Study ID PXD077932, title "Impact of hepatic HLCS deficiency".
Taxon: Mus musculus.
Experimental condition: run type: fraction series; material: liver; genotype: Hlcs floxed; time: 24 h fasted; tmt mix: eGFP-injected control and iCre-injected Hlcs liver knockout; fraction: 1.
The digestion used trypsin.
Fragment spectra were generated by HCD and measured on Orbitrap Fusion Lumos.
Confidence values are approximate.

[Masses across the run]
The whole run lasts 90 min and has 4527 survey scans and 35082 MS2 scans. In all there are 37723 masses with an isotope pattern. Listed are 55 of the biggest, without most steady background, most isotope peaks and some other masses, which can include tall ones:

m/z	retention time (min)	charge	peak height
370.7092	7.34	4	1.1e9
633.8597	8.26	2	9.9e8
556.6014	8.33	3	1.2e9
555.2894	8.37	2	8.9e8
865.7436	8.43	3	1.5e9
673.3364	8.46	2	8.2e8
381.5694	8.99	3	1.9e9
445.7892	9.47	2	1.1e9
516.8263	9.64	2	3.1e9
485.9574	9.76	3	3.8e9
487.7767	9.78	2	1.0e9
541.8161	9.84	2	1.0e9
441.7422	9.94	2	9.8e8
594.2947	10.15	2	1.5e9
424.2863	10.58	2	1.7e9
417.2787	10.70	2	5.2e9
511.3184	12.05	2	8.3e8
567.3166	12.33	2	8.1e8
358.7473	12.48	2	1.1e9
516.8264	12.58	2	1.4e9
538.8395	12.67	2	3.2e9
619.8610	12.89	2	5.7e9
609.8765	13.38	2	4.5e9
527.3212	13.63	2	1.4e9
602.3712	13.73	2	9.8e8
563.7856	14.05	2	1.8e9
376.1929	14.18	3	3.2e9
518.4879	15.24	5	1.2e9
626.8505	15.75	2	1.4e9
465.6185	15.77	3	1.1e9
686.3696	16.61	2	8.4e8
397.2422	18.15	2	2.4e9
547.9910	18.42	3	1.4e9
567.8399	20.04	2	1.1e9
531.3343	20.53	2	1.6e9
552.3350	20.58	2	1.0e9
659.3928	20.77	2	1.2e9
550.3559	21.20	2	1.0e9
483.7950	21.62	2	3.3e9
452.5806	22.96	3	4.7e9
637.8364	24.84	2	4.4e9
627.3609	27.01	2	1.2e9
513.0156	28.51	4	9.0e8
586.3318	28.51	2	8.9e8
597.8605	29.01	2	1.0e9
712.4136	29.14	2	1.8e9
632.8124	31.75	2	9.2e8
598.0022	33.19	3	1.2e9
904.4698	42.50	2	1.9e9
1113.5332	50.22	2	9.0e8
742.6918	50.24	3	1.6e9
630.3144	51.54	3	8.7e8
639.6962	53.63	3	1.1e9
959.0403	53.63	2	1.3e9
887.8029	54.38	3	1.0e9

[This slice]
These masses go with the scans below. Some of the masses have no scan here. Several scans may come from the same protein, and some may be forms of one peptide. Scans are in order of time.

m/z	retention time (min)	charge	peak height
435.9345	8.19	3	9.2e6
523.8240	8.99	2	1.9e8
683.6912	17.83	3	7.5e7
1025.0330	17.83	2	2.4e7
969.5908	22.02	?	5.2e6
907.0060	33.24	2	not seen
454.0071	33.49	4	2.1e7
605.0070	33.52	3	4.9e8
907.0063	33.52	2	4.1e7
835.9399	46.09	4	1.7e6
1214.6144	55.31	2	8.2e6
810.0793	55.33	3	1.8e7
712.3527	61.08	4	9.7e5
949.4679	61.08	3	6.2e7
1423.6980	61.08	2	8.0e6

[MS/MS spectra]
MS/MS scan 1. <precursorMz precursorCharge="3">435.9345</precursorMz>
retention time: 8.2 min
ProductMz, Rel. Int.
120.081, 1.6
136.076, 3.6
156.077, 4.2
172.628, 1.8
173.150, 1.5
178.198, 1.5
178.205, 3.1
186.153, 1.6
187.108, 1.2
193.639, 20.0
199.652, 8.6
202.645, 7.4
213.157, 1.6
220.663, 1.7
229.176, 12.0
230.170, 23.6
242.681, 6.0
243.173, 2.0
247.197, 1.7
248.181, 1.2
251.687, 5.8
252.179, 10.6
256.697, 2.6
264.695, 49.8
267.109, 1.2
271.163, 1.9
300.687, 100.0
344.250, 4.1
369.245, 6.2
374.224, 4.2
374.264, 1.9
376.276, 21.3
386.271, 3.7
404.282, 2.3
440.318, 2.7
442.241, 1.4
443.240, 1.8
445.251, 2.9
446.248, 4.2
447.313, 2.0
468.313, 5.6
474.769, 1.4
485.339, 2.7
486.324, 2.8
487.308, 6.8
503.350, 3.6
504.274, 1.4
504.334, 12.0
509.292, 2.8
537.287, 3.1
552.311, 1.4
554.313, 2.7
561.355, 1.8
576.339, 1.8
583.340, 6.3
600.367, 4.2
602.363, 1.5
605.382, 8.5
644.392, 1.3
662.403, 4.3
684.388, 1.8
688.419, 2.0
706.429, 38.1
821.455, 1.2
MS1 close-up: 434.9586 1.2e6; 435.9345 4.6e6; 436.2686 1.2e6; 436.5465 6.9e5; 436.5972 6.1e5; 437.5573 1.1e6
Assignments: 376.276 -> y1 +K(+229.16) | 504.334 -> y2 +Q | 605.382 -> y3 +T | 706.429 -> y4 +T | 821.455 -> y5 +N(+0.98) | 386.271 -> b1 +(+229.16)-R | 193.639 -> b1++ | 485.339 -> b2 +V | 243.173 -> b2++ | 600.367 -> b3 +N(+0.98) | 300.687 -> b3++ | 486.324 -> y2-H2O | 487.308 -> y2-NH3 | 688.419 -> y4-H2O | 468.313 -> b2-NH3 | 583.340 -> b3-NH3 | 684.388 -> b4-NH3 | 230.170 -> cleaved tag
Best match: (+229.16)-RVN(+0.98)TTQK(+229.16), almost certain
Protein: Large ribosomal subunit protein uL4 (Rpl4, Q9D8E6)

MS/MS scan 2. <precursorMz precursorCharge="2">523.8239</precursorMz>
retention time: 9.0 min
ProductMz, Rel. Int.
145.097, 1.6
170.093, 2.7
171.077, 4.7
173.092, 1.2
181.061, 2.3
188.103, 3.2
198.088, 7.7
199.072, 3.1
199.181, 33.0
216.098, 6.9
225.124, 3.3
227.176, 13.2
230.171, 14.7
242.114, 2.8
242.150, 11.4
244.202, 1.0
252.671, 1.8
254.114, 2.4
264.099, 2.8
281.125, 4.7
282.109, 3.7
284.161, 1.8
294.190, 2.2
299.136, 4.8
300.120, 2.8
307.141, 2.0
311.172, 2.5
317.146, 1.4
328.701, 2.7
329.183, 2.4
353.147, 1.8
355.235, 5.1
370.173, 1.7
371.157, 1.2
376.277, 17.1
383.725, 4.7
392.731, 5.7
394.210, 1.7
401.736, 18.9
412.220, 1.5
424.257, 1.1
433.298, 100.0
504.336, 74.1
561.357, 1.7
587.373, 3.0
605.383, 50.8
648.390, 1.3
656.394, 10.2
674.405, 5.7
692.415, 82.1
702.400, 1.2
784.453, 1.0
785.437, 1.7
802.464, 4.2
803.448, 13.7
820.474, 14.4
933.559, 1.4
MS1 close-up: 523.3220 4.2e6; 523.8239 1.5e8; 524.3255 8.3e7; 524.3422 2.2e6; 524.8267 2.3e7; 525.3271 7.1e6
Assignments: 376.277 -> y1 +K(+229.16) | 433.298 -> y2 +G | 504.336 -> y3 +A | 605.383 -> y4 +T | 692.415 -> y5 +S | 820.474 -> y6 +Q | 933.559 -> y7 +L | 227.176 -> b2 +IL | 355.235 -> b3 +Q | 587.373 -> y4-H2O | 294.190 -> y4-H2O++ | 674.405 -> y5-H2O | 802.464 -> y6-H2O | 803.448 -> y6-NH3 | 401.736 -> y6-H2O++ | 424.257 -> b4-H2O | 199.181 -> a2 | 145.097 -> internal-TA-CO | 173.092 -> internal-TA | 188.103 -> internal-QS-CO | 198.088 -> internal-QS-H2O | 216.098 -> internal-QS | 242.150 -> internal-LQ | 299.136 -> internal-QST-H2O | 311.172 -> internal-LQS-H2O | 317.146 -> internal-QST | 329.183 -> internal-LQS | 230.171 -> cleaved tag
Best match: ILQSTAGK(+229.16), almost certain
Protein: Maleylacetoacetate isomerase (Gstz1, Q9WVL0)

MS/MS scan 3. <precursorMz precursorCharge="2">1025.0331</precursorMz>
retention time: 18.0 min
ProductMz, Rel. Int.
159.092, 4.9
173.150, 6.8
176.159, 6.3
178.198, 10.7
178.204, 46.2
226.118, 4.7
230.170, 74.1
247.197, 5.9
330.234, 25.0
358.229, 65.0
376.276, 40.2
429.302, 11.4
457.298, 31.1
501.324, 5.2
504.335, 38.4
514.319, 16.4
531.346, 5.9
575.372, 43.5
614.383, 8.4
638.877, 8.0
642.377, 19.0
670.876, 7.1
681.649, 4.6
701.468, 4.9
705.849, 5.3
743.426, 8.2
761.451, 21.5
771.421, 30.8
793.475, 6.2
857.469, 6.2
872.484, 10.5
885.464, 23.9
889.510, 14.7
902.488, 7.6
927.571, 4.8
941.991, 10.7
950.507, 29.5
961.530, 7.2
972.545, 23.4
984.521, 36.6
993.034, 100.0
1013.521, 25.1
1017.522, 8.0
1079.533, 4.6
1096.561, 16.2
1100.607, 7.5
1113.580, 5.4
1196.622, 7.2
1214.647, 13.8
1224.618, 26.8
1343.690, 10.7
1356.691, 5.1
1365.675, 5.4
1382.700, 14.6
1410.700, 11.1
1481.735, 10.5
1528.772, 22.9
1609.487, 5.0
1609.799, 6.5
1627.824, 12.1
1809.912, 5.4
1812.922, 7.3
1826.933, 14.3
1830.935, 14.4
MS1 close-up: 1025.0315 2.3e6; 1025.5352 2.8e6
Assignments: 376.276 -> y1 +K(+229.16) | 504.335 -> y2 +Q | 575.372 -> y3 +A | 761.451 -> y4 +W | 889.510 -> y5 +Q | 358.229 -> b1 +(+229.16)-Q | 457.298 -> b2 +V | 514.319 -> b3 +G | 642.377 -> b4 +Q | 771.421 -> b5 +E | 885.464 -> b6 +N | 1013.521 -> b7 +Q | 872.484 -> y5-NH3 | 972.545 -> y6-CH4SO | 1100.607 -> y7-CH4SO | 1214.647 -> y8-CH4SO | 1343.690 -> y9-CH4SO | 1528.772 -> y11-CH4SO | 1096.561 -> b8-CH4SO | 1224.618 -> b9-CH4SO | 1410.700 -> b10-CH4SO | 1481.735 -> b11-CH4SO | 1609.799 -> b12-CH4SO | 330.234 -> a1 | 429.302 -> a2 | 614.383 -> a4 | 743.426 -> a5 | 857.469 -> a6 | 993.034 -> prec-CH4SO++ | 159.092 -> Imm-W | 230.170 -> cleaved tag
Best match: (+229.16)-QVGQENQM(+15.99)QWAQK(+229.16), almost certain
Protein: Maleylacetoacetate isomerase (Gstz1, Q9WVL0)

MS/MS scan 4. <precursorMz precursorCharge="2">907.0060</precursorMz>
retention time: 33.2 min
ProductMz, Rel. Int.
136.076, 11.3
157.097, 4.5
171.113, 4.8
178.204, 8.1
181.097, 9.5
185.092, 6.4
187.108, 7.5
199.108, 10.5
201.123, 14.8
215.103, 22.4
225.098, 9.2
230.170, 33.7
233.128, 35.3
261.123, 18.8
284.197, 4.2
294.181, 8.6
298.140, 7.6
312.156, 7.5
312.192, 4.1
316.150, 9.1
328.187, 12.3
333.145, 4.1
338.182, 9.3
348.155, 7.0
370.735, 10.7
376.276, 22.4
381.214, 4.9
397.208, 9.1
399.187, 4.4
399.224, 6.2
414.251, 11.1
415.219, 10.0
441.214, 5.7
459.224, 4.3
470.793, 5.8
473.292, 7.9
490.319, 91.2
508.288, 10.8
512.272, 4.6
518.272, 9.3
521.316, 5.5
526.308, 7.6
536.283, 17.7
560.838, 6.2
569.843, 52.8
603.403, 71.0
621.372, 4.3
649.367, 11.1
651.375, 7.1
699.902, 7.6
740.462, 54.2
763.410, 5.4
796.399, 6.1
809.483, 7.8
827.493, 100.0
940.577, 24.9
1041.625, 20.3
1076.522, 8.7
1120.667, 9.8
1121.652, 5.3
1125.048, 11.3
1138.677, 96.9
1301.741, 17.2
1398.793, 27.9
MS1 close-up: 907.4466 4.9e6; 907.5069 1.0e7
Assignments: 376.276 -> y1 +K(+229.16) | 490.319 -> y2 +N | 603.403 -> y3 +I | 740.462 -> y4 +H | 827.493 -> y5 +S | 940.577 -> y6 +I | 1041.625 -> y7 +T | 521.316 -> y7++ | 1138.677 -> y8 +P | 569.843 -> y8++ | 1301.741 -> y9 +Y | 651.375 -> y9++ | 1398.793 -> y10 +P | 699.902 -> y10++ | 215.103 -> b2 +VD | 328.187 -> b3 +L | 415.219 -> b4 +S | 512.272 -> b5 +P | 473.292 -> y2-NH3 | 809.483 -> y5-H2O | 1120.667 -> y8-H2O | 1121.652 -> y8-NH3 | 560.838 -> y8-H2O++ | 397.208 -> b4-H2O | 187.108 -> a2 | 157.097 -> internal-SP-CO | 171.113 -> internal-PT-CO | 181.097 -> internal-PT-H2O | 185.092 -> internal-SP | 199.108 -> internal-PT | 201.123 -> internal-LS | 225.098 -> internal-SH | 233.128 -> internal-PY-CO | 261.123 -> internal-PY | 294.181 -> internal-PTI-H2O | 298.140 -> internal-DLS-H2O | 312.192 -> internal-PTI | 316.150 -> internal-DLS | 338.182 -> internal-ISH | 348.155 -> internal-SPY | 399.224 -> internal-PTIS | 459.224 -> internal-PYPT | 536.283 -> internal-PTISH | 649.367 -> internal-PTISHI | 136.076 -> Imm-Y | 230.170 -> cleaved tag
Best match: VDLSPYPTISHINK(+229.16), almost certain
Protein: Maleylacetoacetate isomerase (Gstz1, Q9WVL0)

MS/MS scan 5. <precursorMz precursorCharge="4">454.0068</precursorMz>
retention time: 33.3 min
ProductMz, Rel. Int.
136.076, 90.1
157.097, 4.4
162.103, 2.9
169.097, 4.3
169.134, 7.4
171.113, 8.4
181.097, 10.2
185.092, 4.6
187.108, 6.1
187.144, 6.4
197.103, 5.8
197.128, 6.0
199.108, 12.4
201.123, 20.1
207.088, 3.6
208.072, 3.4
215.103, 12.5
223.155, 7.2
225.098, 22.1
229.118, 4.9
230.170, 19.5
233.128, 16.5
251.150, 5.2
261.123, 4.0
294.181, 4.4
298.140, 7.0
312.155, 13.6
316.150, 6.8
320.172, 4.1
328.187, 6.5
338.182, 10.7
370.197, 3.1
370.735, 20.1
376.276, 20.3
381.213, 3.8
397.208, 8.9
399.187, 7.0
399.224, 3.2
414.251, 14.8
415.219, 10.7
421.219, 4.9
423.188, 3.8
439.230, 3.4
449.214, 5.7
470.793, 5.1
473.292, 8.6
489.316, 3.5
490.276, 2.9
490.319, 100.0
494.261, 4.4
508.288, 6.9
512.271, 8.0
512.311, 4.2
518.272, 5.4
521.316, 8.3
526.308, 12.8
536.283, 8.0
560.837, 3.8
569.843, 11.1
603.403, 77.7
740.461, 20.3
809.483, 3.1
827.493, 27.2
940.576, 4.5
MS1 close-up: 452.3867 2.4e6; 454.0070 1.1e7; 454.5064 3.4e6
The same neutral mass as scan 4, at another charge and at about the same time. Shared peaks include that scan's y1, y2, y3, y4, y5, y6, y7++ and y8++.
Assignments: 376.276 -> y1 +K(+229.16) | 490.319 -> y2 +N | 603.403 -> y3 +I | 740.461 -> y4 +H | 370.735 -> y4++ | 827.493 -> y5 +S | 414.251 -> y5++ | 940.576 -> y6 +I | 470.793 -> y6++ | 521.316 -> y7++ +T | 569.843 -> y8++ +P | 215.103 -> b2 +VD | 328.187 -> b3 +L | 415.219 -> b4 +S | 512.271 -> b5 +P | 473.292 -> y2-NH3 | 809.483 -> y5-H2O | 512.311 -> y7-H2O++ | 560.837 -> y8-H2O++ | 397.208 -> b4-H2O | 494.261 -> b5-H2O | 187.108 -> a2 | 157.097 -> internal-SP-CO | 171.113 -> internal-PT-CO | 181.097 -> internal-PT-H2O | 185.092 -> internal-SP | 197.103 -> internal-SH-CO | 199.108 -> internal-PT | 201.123 -> internal-LS | 207.088 -> internal-SH-H2O | 223.155 -> internal-HI-CO | 225.098 -> internal-SH | 229.118 -> internal-DL | 233.128 -> internal-PY-CO | 251.150 -> internal-HI | 261.123 -> internal-PY | 298.140 -> internal-DLS-H2O | 316.150 -> internal-DLS | 320.172 -> internal-ISH-H2O | 338.182 -> internal-ISH | 399.224 -> internal-PTIS | 439.230 -> internal-TISH | 536.283 -> internal-PTISH | 136.076 -> Imm-Y | 230.170 -> cleaved tag
Best match: VDLSPYPTISHINK(+229.16), almost certain
Protein: Maleylacetoacetate isomerase (Gstz1, Q9WVL0)

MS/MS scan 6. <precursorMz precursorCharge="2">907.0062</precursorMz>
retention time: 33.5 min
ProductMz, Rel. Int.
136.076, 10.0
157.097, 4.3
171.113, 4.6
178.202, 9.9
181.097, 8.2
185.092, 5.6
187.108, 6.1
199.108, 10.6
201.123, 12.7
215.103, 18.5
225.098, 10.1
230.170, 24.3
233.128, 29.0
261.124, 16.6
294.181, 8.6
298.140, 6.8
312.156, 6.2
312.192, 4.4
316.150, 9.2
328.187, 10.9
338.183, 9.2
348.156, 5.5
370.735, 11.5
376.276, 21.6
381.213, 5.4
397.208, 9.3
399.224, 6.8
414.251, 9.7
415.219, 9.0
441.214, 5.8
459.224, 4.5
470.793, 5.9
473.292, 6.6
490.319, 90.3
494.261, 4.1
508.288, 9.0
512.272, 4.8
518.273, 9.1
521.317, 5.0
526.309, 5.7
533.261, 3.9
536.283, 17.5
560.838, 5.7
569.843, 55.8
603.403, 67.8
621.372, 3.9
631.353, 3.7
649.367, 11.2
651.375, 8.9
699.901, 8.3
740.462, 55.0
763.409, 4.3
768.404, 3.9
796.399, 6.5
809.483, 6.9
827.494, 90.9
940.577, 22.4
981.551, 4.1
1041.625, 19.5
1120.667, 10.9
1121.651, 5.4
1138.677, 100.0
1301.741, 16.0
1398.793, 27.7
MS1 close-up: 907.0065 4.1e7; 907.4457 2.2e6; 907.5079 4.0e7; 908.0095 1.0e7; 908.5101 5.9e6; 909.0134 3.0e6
Same neutral mass as scan 5, in a different charge state and at about the same time. The peaks in common include scan 5's y1, y2, y3, y4, y5, y6, y7++ and y8++.
Assignments: 376.276 -> y1 +K(+229.16) | 490.319 -> y2 +N | 603.403 -> y3 +I | 740.462 -> y4 +H | 827.494 -> y5 +S | 940.577 -> y6 +I | 1041.625 -> y7 +T | 521.317 -> y7++ | 1138.677 -> y8 +P | 569.843 -> y8++ | 1301.741 -> y9 +Y | 651.375 -> y9++ | 1398.793 -> y10 +P | 699.901 -> y10++ | 215.103 -> b2 +VD | 328.187 -> b3 +L | 415.219 -> b4 +S | 512.272 -> b5 +P | 473.292 -> y2-NH3 | 809.483 -> y5-H2O | 1120.667 -> y8-H2O | 1121.651 -> y8-NH3 | 560.838 -> y8-H2O++ | 397.208 -> b4-H2O | 494.261 -> b5-H2O | 187.108 -> a2 | 157.097 -> internal-SP-CO | 171.113 -> internal-PT-CO | 181.097 -> internal-PT-H2O | 185.092 -> internal-SP | 199.108 -> internal-PT | 201.123 -> internal-LS | 225.098 -> internal-SH | 233.128 -> internal-PY-CO | 261.124 -> internal-PY | 294.181 -> internal-PTI-H2O | 298.140 -> internal-DLS-H2O | 312.192 -> internal-PTI | 316.150 -> internal-DLS | 338.183 -> internal-ISH | 348.156 -> internal-SPY | 399.224 -> internal-PTIS | 459.224 -> internal-PYPT | 536.283 -> internal-PTISH | 649.367 -> internal-PTISHI | 136.076 -> Imm-Y | 230.170 -> cleaved tag
Best match: VDLSPYPTISHINK(+229.16), almost certain
Protein: Maleylacetoacetate isomerase (Gstz1, Q9WVL0)

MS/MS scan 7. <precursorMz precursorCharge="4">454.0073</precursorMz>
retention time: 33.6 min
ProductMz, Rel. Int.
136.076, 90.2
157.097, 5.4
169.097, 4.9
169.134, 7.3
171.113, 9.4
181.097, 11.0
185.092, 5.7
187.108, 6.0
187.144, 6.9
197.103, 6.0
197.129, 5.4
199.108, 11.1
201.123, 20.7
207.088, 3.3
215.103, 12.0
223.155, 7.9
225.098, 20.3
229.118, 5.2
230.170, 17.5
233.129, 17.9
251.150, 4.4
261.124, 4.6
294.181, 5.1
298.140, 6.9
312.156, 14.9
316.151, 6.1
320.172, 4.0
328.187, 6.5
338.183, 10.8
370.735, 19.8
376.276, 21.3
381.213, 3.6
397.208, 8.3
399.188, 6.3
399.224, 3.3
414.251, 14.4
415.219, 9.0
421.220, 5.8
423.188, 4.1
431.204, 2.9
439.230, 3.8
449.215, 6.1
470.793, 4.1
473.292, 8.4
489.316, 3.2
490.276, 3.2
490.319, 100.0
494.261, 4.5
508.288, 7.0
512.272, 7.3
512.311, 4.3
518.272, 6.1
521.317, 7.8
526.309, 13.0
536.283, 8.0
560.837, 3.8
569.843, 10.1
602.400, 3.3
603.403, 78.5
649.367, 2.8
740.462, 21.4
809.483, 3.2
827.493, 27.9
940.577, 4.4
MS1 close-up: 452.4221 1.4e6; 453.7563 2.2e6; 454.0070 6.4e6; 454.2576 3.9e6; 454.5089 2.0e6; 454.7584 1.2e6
The same precursor as scan 5 and at about the same time. Shared peaks include scan 5's y4, y4++, y5, y5++, y6, y6++, y7++ and y8++.
Assignments: 376.276 -> y1 +K(+229.16) | 490.319 -> y2 +N | 603.403 -> y3 +I | 740.462 -> y4 +H | 370.735 -> y4++ | 827.493 -> y5 +S | 414.251 -> y5++ | 940.577 -> y6 +I | 470.793 -> y6++ | 521.317 -> y7++ +T | 569.843 -> y8++ +P | 215.103 -> b2 +VD | 328.187 -> b3 +L | 415.219 -> b4 +S | 512.272 -> b5 +P | 473.292 -> y2-NH3 | 809.483 -> y5-H2O | 512.311 -> y7-H2O++ | 560.837 -> y8-H2O++ | 397.208 -> b4-H2O | 494.261 -> b5-H2O | 187.108 -> a2 | 157.097 -> internal-SP-CO | 171.113 -> internal-PT-CO | 181.097 -> internal-PT-H2O | 185.092 -> internal-SP | 197.103 -> internal-SH-CO | 199.108 -> internal-PT | 201.123 -> internal-LS | 207.088 -> internal-SH-H2O | 223.155 -> internal-HI-CO | 225.098 -> internal-SH | 229.118 -> internal-DL | 233.129 -> internal-PY-CO | 251.150 -> internal-HI | 261.124 -> internal-PY | 298.140 -> internal-DLS-H2O | 316.151 -> internal-DLS | 320.172 -> internal-ISH-H2O | 338.183 -> internal-ISH | 399.224 -> internal-PTIS | 439.230 -> internal-TISH | 536.283 -> internal-PTISH | 649.367 -> internal-PTISHI | 136.076 -> Imm-Y | 230.170 -> cleaved tag
Best match: VDLSPYPTISHINK(+229.16), almost certain
Protein: Maleylacetoacetate isomerase (Gstz1, Q9WVL0)

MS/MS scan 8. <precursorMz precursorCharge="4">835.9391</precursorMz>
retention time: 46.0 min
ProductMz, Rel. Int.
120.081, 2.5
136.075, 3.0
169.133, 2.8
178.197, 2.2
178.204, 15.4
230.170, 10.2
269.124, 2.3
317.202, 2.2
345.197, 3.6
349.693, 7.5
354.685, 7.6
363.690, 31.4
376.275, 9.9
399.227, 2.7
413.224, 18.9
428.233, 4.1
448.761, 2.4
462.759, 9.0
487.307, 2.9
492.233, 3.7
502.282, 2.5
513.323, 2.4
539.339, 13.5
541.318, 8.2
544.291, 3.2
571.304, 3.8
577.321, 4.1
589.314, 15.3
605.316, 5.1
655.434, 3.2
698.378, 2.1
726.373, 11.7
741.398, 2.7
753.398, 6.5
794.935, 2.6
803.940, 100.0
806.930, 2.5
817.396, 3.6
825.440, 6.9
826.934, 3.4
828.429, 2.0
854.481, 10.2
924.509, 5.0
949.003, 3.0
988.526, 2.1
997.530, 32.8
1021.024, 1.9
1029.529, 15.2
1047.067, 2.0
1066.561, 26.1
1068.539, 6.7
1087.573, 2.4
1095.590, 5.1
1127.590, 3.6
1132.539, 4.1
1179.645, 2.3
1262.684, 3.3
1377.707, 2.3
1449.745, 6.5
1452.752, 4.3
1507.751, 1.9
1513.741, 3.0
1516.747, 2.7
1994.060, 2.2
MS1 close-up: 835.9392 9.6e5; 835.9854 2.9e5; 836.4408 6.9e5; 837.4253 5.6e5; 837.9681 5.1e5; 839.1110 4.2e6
Assignments: 376.275 -> y1 +K(+229.16) | 1029.529 -> y15++ | 1127.590 -> y17++ +PV | 317.202 -> b1 +(+229.16)-S | 502.282 -> b3 +NA | 589.314 -> b4 +S | 726.373 -> b5 +H | 363.690 -> b5++ | 825.440 -> b6 +V | 413.224 -> b6++ | 924.509 -> b7 +V | 462.759 -> b7++ | 1087.573 -> b8 +Y | 544.291 -> b8++ | 655.434 -> y4-CH4SO | 1994.060 -> y15-CH4SO | 997.530 -> y15-CH4SO++ | 1021.024 -> y15-NH3++ | 1095.590 -> y17-CH4SO++ | 571.304 -> b4-H2O | 354.685 -> b5-H2O++ | 698.378 -> a5 | 269.124 -> internal-PGN | 136.075 -> Imm-Y | 230.170 -> cleaved tag
Best match: (+229.16)-SNASHVVYPVPGNLEEEEWVRPVM(+15.99)K(+229.16), highly likely
Protein: SWI/SNF complex subunit SMARCC2 (Smarcc2, Q6PDG5)

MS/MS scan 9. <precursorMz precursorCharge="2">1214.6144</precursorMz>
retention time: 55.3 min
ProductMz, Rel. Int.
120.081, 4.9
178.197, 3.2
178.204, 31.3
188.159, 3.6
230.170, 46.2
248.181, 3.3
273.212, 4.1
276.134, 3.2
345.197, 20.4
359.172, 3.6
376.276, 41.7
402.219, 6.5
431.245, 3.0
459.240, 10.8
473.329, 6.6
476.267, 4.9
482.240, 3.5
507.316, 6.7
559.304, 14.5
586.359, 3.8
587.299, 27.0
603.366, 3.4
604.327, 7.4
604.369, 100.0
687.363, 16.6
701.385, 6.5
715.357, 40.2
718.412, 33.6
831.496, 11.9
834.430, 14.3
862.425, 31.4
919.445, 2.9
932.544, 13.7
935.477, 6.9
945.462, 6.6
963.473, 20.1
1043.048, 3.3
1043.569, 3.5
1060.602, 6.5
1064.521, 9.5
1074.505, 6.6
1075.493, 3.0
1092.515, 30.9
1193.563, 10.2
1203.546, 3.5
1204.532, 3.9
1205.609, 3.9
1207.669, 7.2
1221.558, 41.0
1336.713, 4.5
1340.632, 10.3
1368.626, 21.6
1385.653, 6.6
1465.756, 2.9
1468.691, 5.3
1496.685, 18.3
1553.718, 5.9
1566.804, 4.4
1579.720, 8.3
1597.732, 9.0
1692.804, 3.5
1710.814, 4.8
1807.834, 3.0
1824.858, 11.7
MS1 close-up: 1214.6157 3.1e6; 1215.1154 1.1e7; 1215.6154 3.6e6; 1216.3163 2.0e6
Assignments: 376.276 -> y1 +K(+229.16) | 507.316 -> y2 +M | 604.369 -> y3 +P | 718.412 -> y4 +N | 831.496 -> y5 +L | 932.544 -> y6 +T | 1060.602 -> y7 +Q | 1207.669 -> y8 +F | 1336.713 -> y9 +E | 1465.756 -> y10 +E | 1566.804 -> y11 +T | 345.197 -> b1 +(+229.16)-D | 402.219 -> b2 +G | 459.240 -> b3 +G | 587.299 -> b4 +Q | 715.357 -> b5 +Q | 862.425 -> b6 +F | 963.473 -> b7 +T | 1092.515 -> b8 +E | 1221.558 -> b9 +E | 1368.626 -> b10 +F | 1496.685 -> b11 +Q | 1597.732 -> b12 +T | 1710.814 -> b13 +L | 1824.858 -> b14 +N | 586.359 -> y3-H2O | 701.385 -> y4-NH3 | 1043.569 -> y7-NH3 | 945.462 -> b7-H2O | 1074.505 -> b8-H2O | 1075.493 -> b8-NH3 | 1203.546 -> b9-H2O | 1204.532 -> b9-NH3 | 1579.720 -> b12-H2O | 1692.804 -> b13-H2O | 1807.834 -> b14-NH3 | 431.245 -> a3 | 559.304 -> a4 | 687.363 -> a5 | 834.430 -> a6 | 935.477 -> a7 | 1064.521 -> a8 | 1193.563 -> a9 | 1340.632 -> a10 | 1468.691 -> a11 | 1205.609 -> prec-H2O++ | 276.134 -> internal-QF | 120.081 -> Imm-F | 230.170 -> cleaved tag
Best match: (+229.16)-DGGQQFTEEFQTLNPMK(+229.16), almost certain
Protein: Maleylacetoacetate isomerase (Gstz1, Q9WVL0)

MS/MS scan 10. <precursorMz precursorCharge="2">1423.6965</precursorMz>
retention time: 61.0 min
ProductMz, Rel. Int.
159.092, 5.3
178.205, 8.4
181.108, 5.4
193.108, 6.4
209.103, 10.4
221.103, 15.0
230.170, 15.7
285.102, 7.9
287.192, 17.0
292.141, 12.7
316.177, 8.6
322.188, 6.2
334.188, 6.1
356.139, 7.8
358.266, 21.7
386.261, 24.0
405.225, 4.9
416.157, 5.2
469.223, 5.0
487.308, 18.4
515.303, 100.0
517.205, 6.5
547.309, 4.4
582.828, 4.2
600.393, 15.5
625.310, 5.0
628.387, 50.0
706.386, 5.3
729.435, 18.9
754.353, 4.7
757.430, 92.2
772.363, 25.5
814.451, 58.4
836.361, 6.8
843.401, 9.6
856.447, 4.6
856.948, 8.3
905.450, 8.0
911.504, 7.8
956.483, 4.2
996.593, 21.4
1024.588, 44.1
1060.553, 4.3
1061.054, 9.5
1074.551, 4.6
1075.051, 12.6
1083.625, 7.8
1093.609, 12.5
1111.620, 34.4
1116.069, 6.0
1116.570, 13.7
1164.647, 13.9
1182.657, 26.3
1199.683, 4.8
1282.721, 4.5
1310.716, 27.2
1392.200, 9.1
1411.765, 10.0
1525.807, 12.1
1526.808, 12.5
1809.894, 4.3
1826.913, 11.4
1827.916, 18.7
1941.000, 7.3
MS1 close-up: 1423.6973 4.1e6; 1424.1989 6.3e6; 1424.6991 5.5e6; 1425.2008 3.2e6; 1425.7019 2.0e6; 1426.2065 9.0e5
Assignments: 836.361 -> y7 | 287.192 -> b1 +(+229.16)-G | 386.261 -> b2 +V | 515.303 -> b3 +E | 628.387 -> b4 +I | 757.430 -> b5 +E | 814.451 -> b6 +G | 911.504 -> b7 +P | 1024.588 -> b8 +L | 1111.620 -> b9 +S | 1182.657 -> b10 +A | 1310.716 -> b11 +Q | 1411.765 -> b12 +T | 1525.807 -> b13 +N | 1826.913 -> b15 +WD | 1074.551 -> b18++ +IAH | 772.363 -> y7-CH4SO | 843.401 -> y8-CH4SO | 956.483 -> y9-CH4SO | 1093.609 -> b9-H2O | 1164.647 -> b10-H2O | 1809.894 -> b15-NH3 | 358.266 -> a2 | 487.308 -> a3 | 600.393 -> a4 | 729.435 -> a5 | 996.593 -> a8 | 1083.625 -> a9 | 1282.721 -> a11 | 181.108 -> internal-AH-CO | 209.103 -> internal-AH | 285.102 -> internal-HM(+15.99) | 322.188 -> internal-IAH | 356.139 -> internal-AHM(+15.99) | 416.157 -> internal-NWD | 469.223 -> internal-IAHM(+15.99) | 517.205 -> internal-TNWD | 159.092 -> Imm-W | 230.170 -> cleaved tag | 1526.808 -> b13 isotope | 1827.916 -> b15 isotope
Best match: (+229.16)-GVEIEGPLSAQTNWDIAHM(+15.99)ISGFE, almost certain
Protein: Proteasome subunit beta type-4 (Psmb4, P99026)

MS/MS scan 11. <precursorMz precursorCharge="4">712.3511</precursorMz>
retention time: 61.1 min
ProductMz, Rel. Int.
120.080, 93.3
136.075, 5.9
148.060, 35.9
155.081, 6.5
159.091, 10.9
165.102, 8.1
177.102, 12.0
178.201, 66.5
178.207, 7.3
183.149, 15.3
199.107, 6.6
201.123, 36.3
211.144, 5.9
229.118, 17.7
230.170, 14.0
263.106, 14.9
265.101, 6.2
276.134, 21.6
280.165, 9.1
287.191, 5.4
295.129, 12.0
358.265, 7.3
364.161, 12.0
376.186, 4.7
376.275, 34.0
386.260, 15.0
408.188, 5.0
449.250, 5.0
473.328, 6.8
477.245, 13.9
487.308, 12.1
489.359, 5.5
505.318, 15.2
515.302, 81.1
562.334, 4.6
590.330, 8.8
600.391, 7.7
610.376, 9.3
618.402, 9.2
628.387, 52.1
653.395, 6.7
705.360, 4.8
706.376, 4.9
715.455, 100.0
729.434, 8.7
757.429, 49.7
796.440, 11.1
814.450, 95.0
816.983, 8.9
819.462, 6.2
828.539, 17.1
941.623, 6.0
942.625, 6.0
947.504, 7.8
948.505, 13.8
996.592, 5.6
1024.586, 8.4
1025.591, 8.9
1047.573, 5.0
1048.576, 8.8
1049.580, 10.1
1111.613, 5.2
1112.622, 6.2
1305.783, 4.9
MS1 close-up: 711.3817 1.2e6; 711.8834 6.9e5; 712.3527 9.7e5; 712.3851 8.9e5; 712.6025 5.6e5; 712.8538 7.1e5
Same neutral mass as scan 10, at another charge and at about the same time. Recurring here: that scan's b1, b2, b3, b4, b5, b6, b8 and b9.
Assignments: 148.060 -> y1 +E | 295.129 -> y2 +F | 287.191 -> b1 +(+229.16)-G | 386.260 -> b2 +V | 515.302 -> b3 +E | 628.387 -> b4 +I | 757.429 -> b5 +E | 814.450 -> b6 +G | 1024.586 -> b8 +PL | 1111.613 -> b9 +S | 610.376 -> b4-H2O | 796.440 -> b6-H2O | 358.265 -> a2 | 487.308 -> a3 | 600.391 -> a4 | 729.434 -> a5 | 996.592 -> a8 | 155.081 -> internal-GP | 183.149 -> internal-PL-CO | 201.123 -> internal-LS | 211.144 -> internal-PL | 229.118 -> internal-VE | 120.080 -> Imm-F | 159.091 -> Imm-W | 230.170 -> cleaved tag | 1025.591 -> b8 isotope | 1112.622 -> b9 isotope
Best match: (+229.16)-GVEIEGPLSAQTNWDIAHM(+15.99)ISGFE, highly likely
Protein: Proteasome subunit beta type-4 (Psmb4, P99026)

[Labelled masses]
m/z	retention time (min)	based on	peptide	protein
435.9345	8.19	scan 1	(+229.16)-RVN(+0.98)TTQK(+229.16)	Rpl4
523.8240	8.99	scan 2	ILQSTAGK(+229.16)	Gstz1
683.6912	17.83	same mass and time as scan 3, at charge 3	(+229.16)-QVGQENQM(+15.99)QWAQK(+229.16)	Gstz1
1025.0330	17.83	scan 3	(+229.16)-QVGQENQM(+15.99)QWAQK(+229.16)	Gstz1
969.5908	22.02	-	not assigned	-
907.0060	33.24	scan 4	VDLSPYPTISHINK(+229.16)	Gstz1
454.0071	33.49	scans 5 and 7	VDLSPYPTISHINK(+229.16)	Gstz1
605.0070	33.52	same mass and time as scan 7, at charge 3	VDLSPYPTISHINK(+229.16)	Gstz1
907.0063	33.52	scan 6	VDLSPYPTISHINK(+229.16)	Gstz1
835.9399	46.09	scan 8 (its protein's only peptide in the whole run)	(+229.16)-SNASHVVYPVPGNLEEEEWVRPVM(+15.99)K(+229.16)	Smarcc2 (rests on one peptide)
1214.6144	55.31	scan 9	(+229.16)-DGGQQFTEEFQTLNPMK(+229.16)	Gstz1
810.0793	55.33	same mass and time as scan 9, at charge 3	(+229.16)-DGGQQFTEEFQTLNPMK(+229.16)	Gstz1
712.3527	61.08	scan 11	(+229.16)-GVEIEGPLSAQTNWDIAHM(+15.99)ISGFE	Psmb4
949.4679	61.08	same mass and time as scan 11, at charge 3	(+229.16)-GVEIEGPLSAQTNWDIAHM(+15.99)ISGFE	Psmb4
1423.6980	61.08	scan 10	(+229.16)-GVEIEGPLSAQTNWDIAHM(+15.99)ISGFE	Psmb4

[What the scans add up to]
- Scans 2, 3, 4, 5, 6, 7 and 9: 4 peptides of Maleylacetoacetate isomerase (Gstz1, Q9WVL0). These scans cover residues 41-57, 121-133, 145-152 and 178-191 of its 216 residues.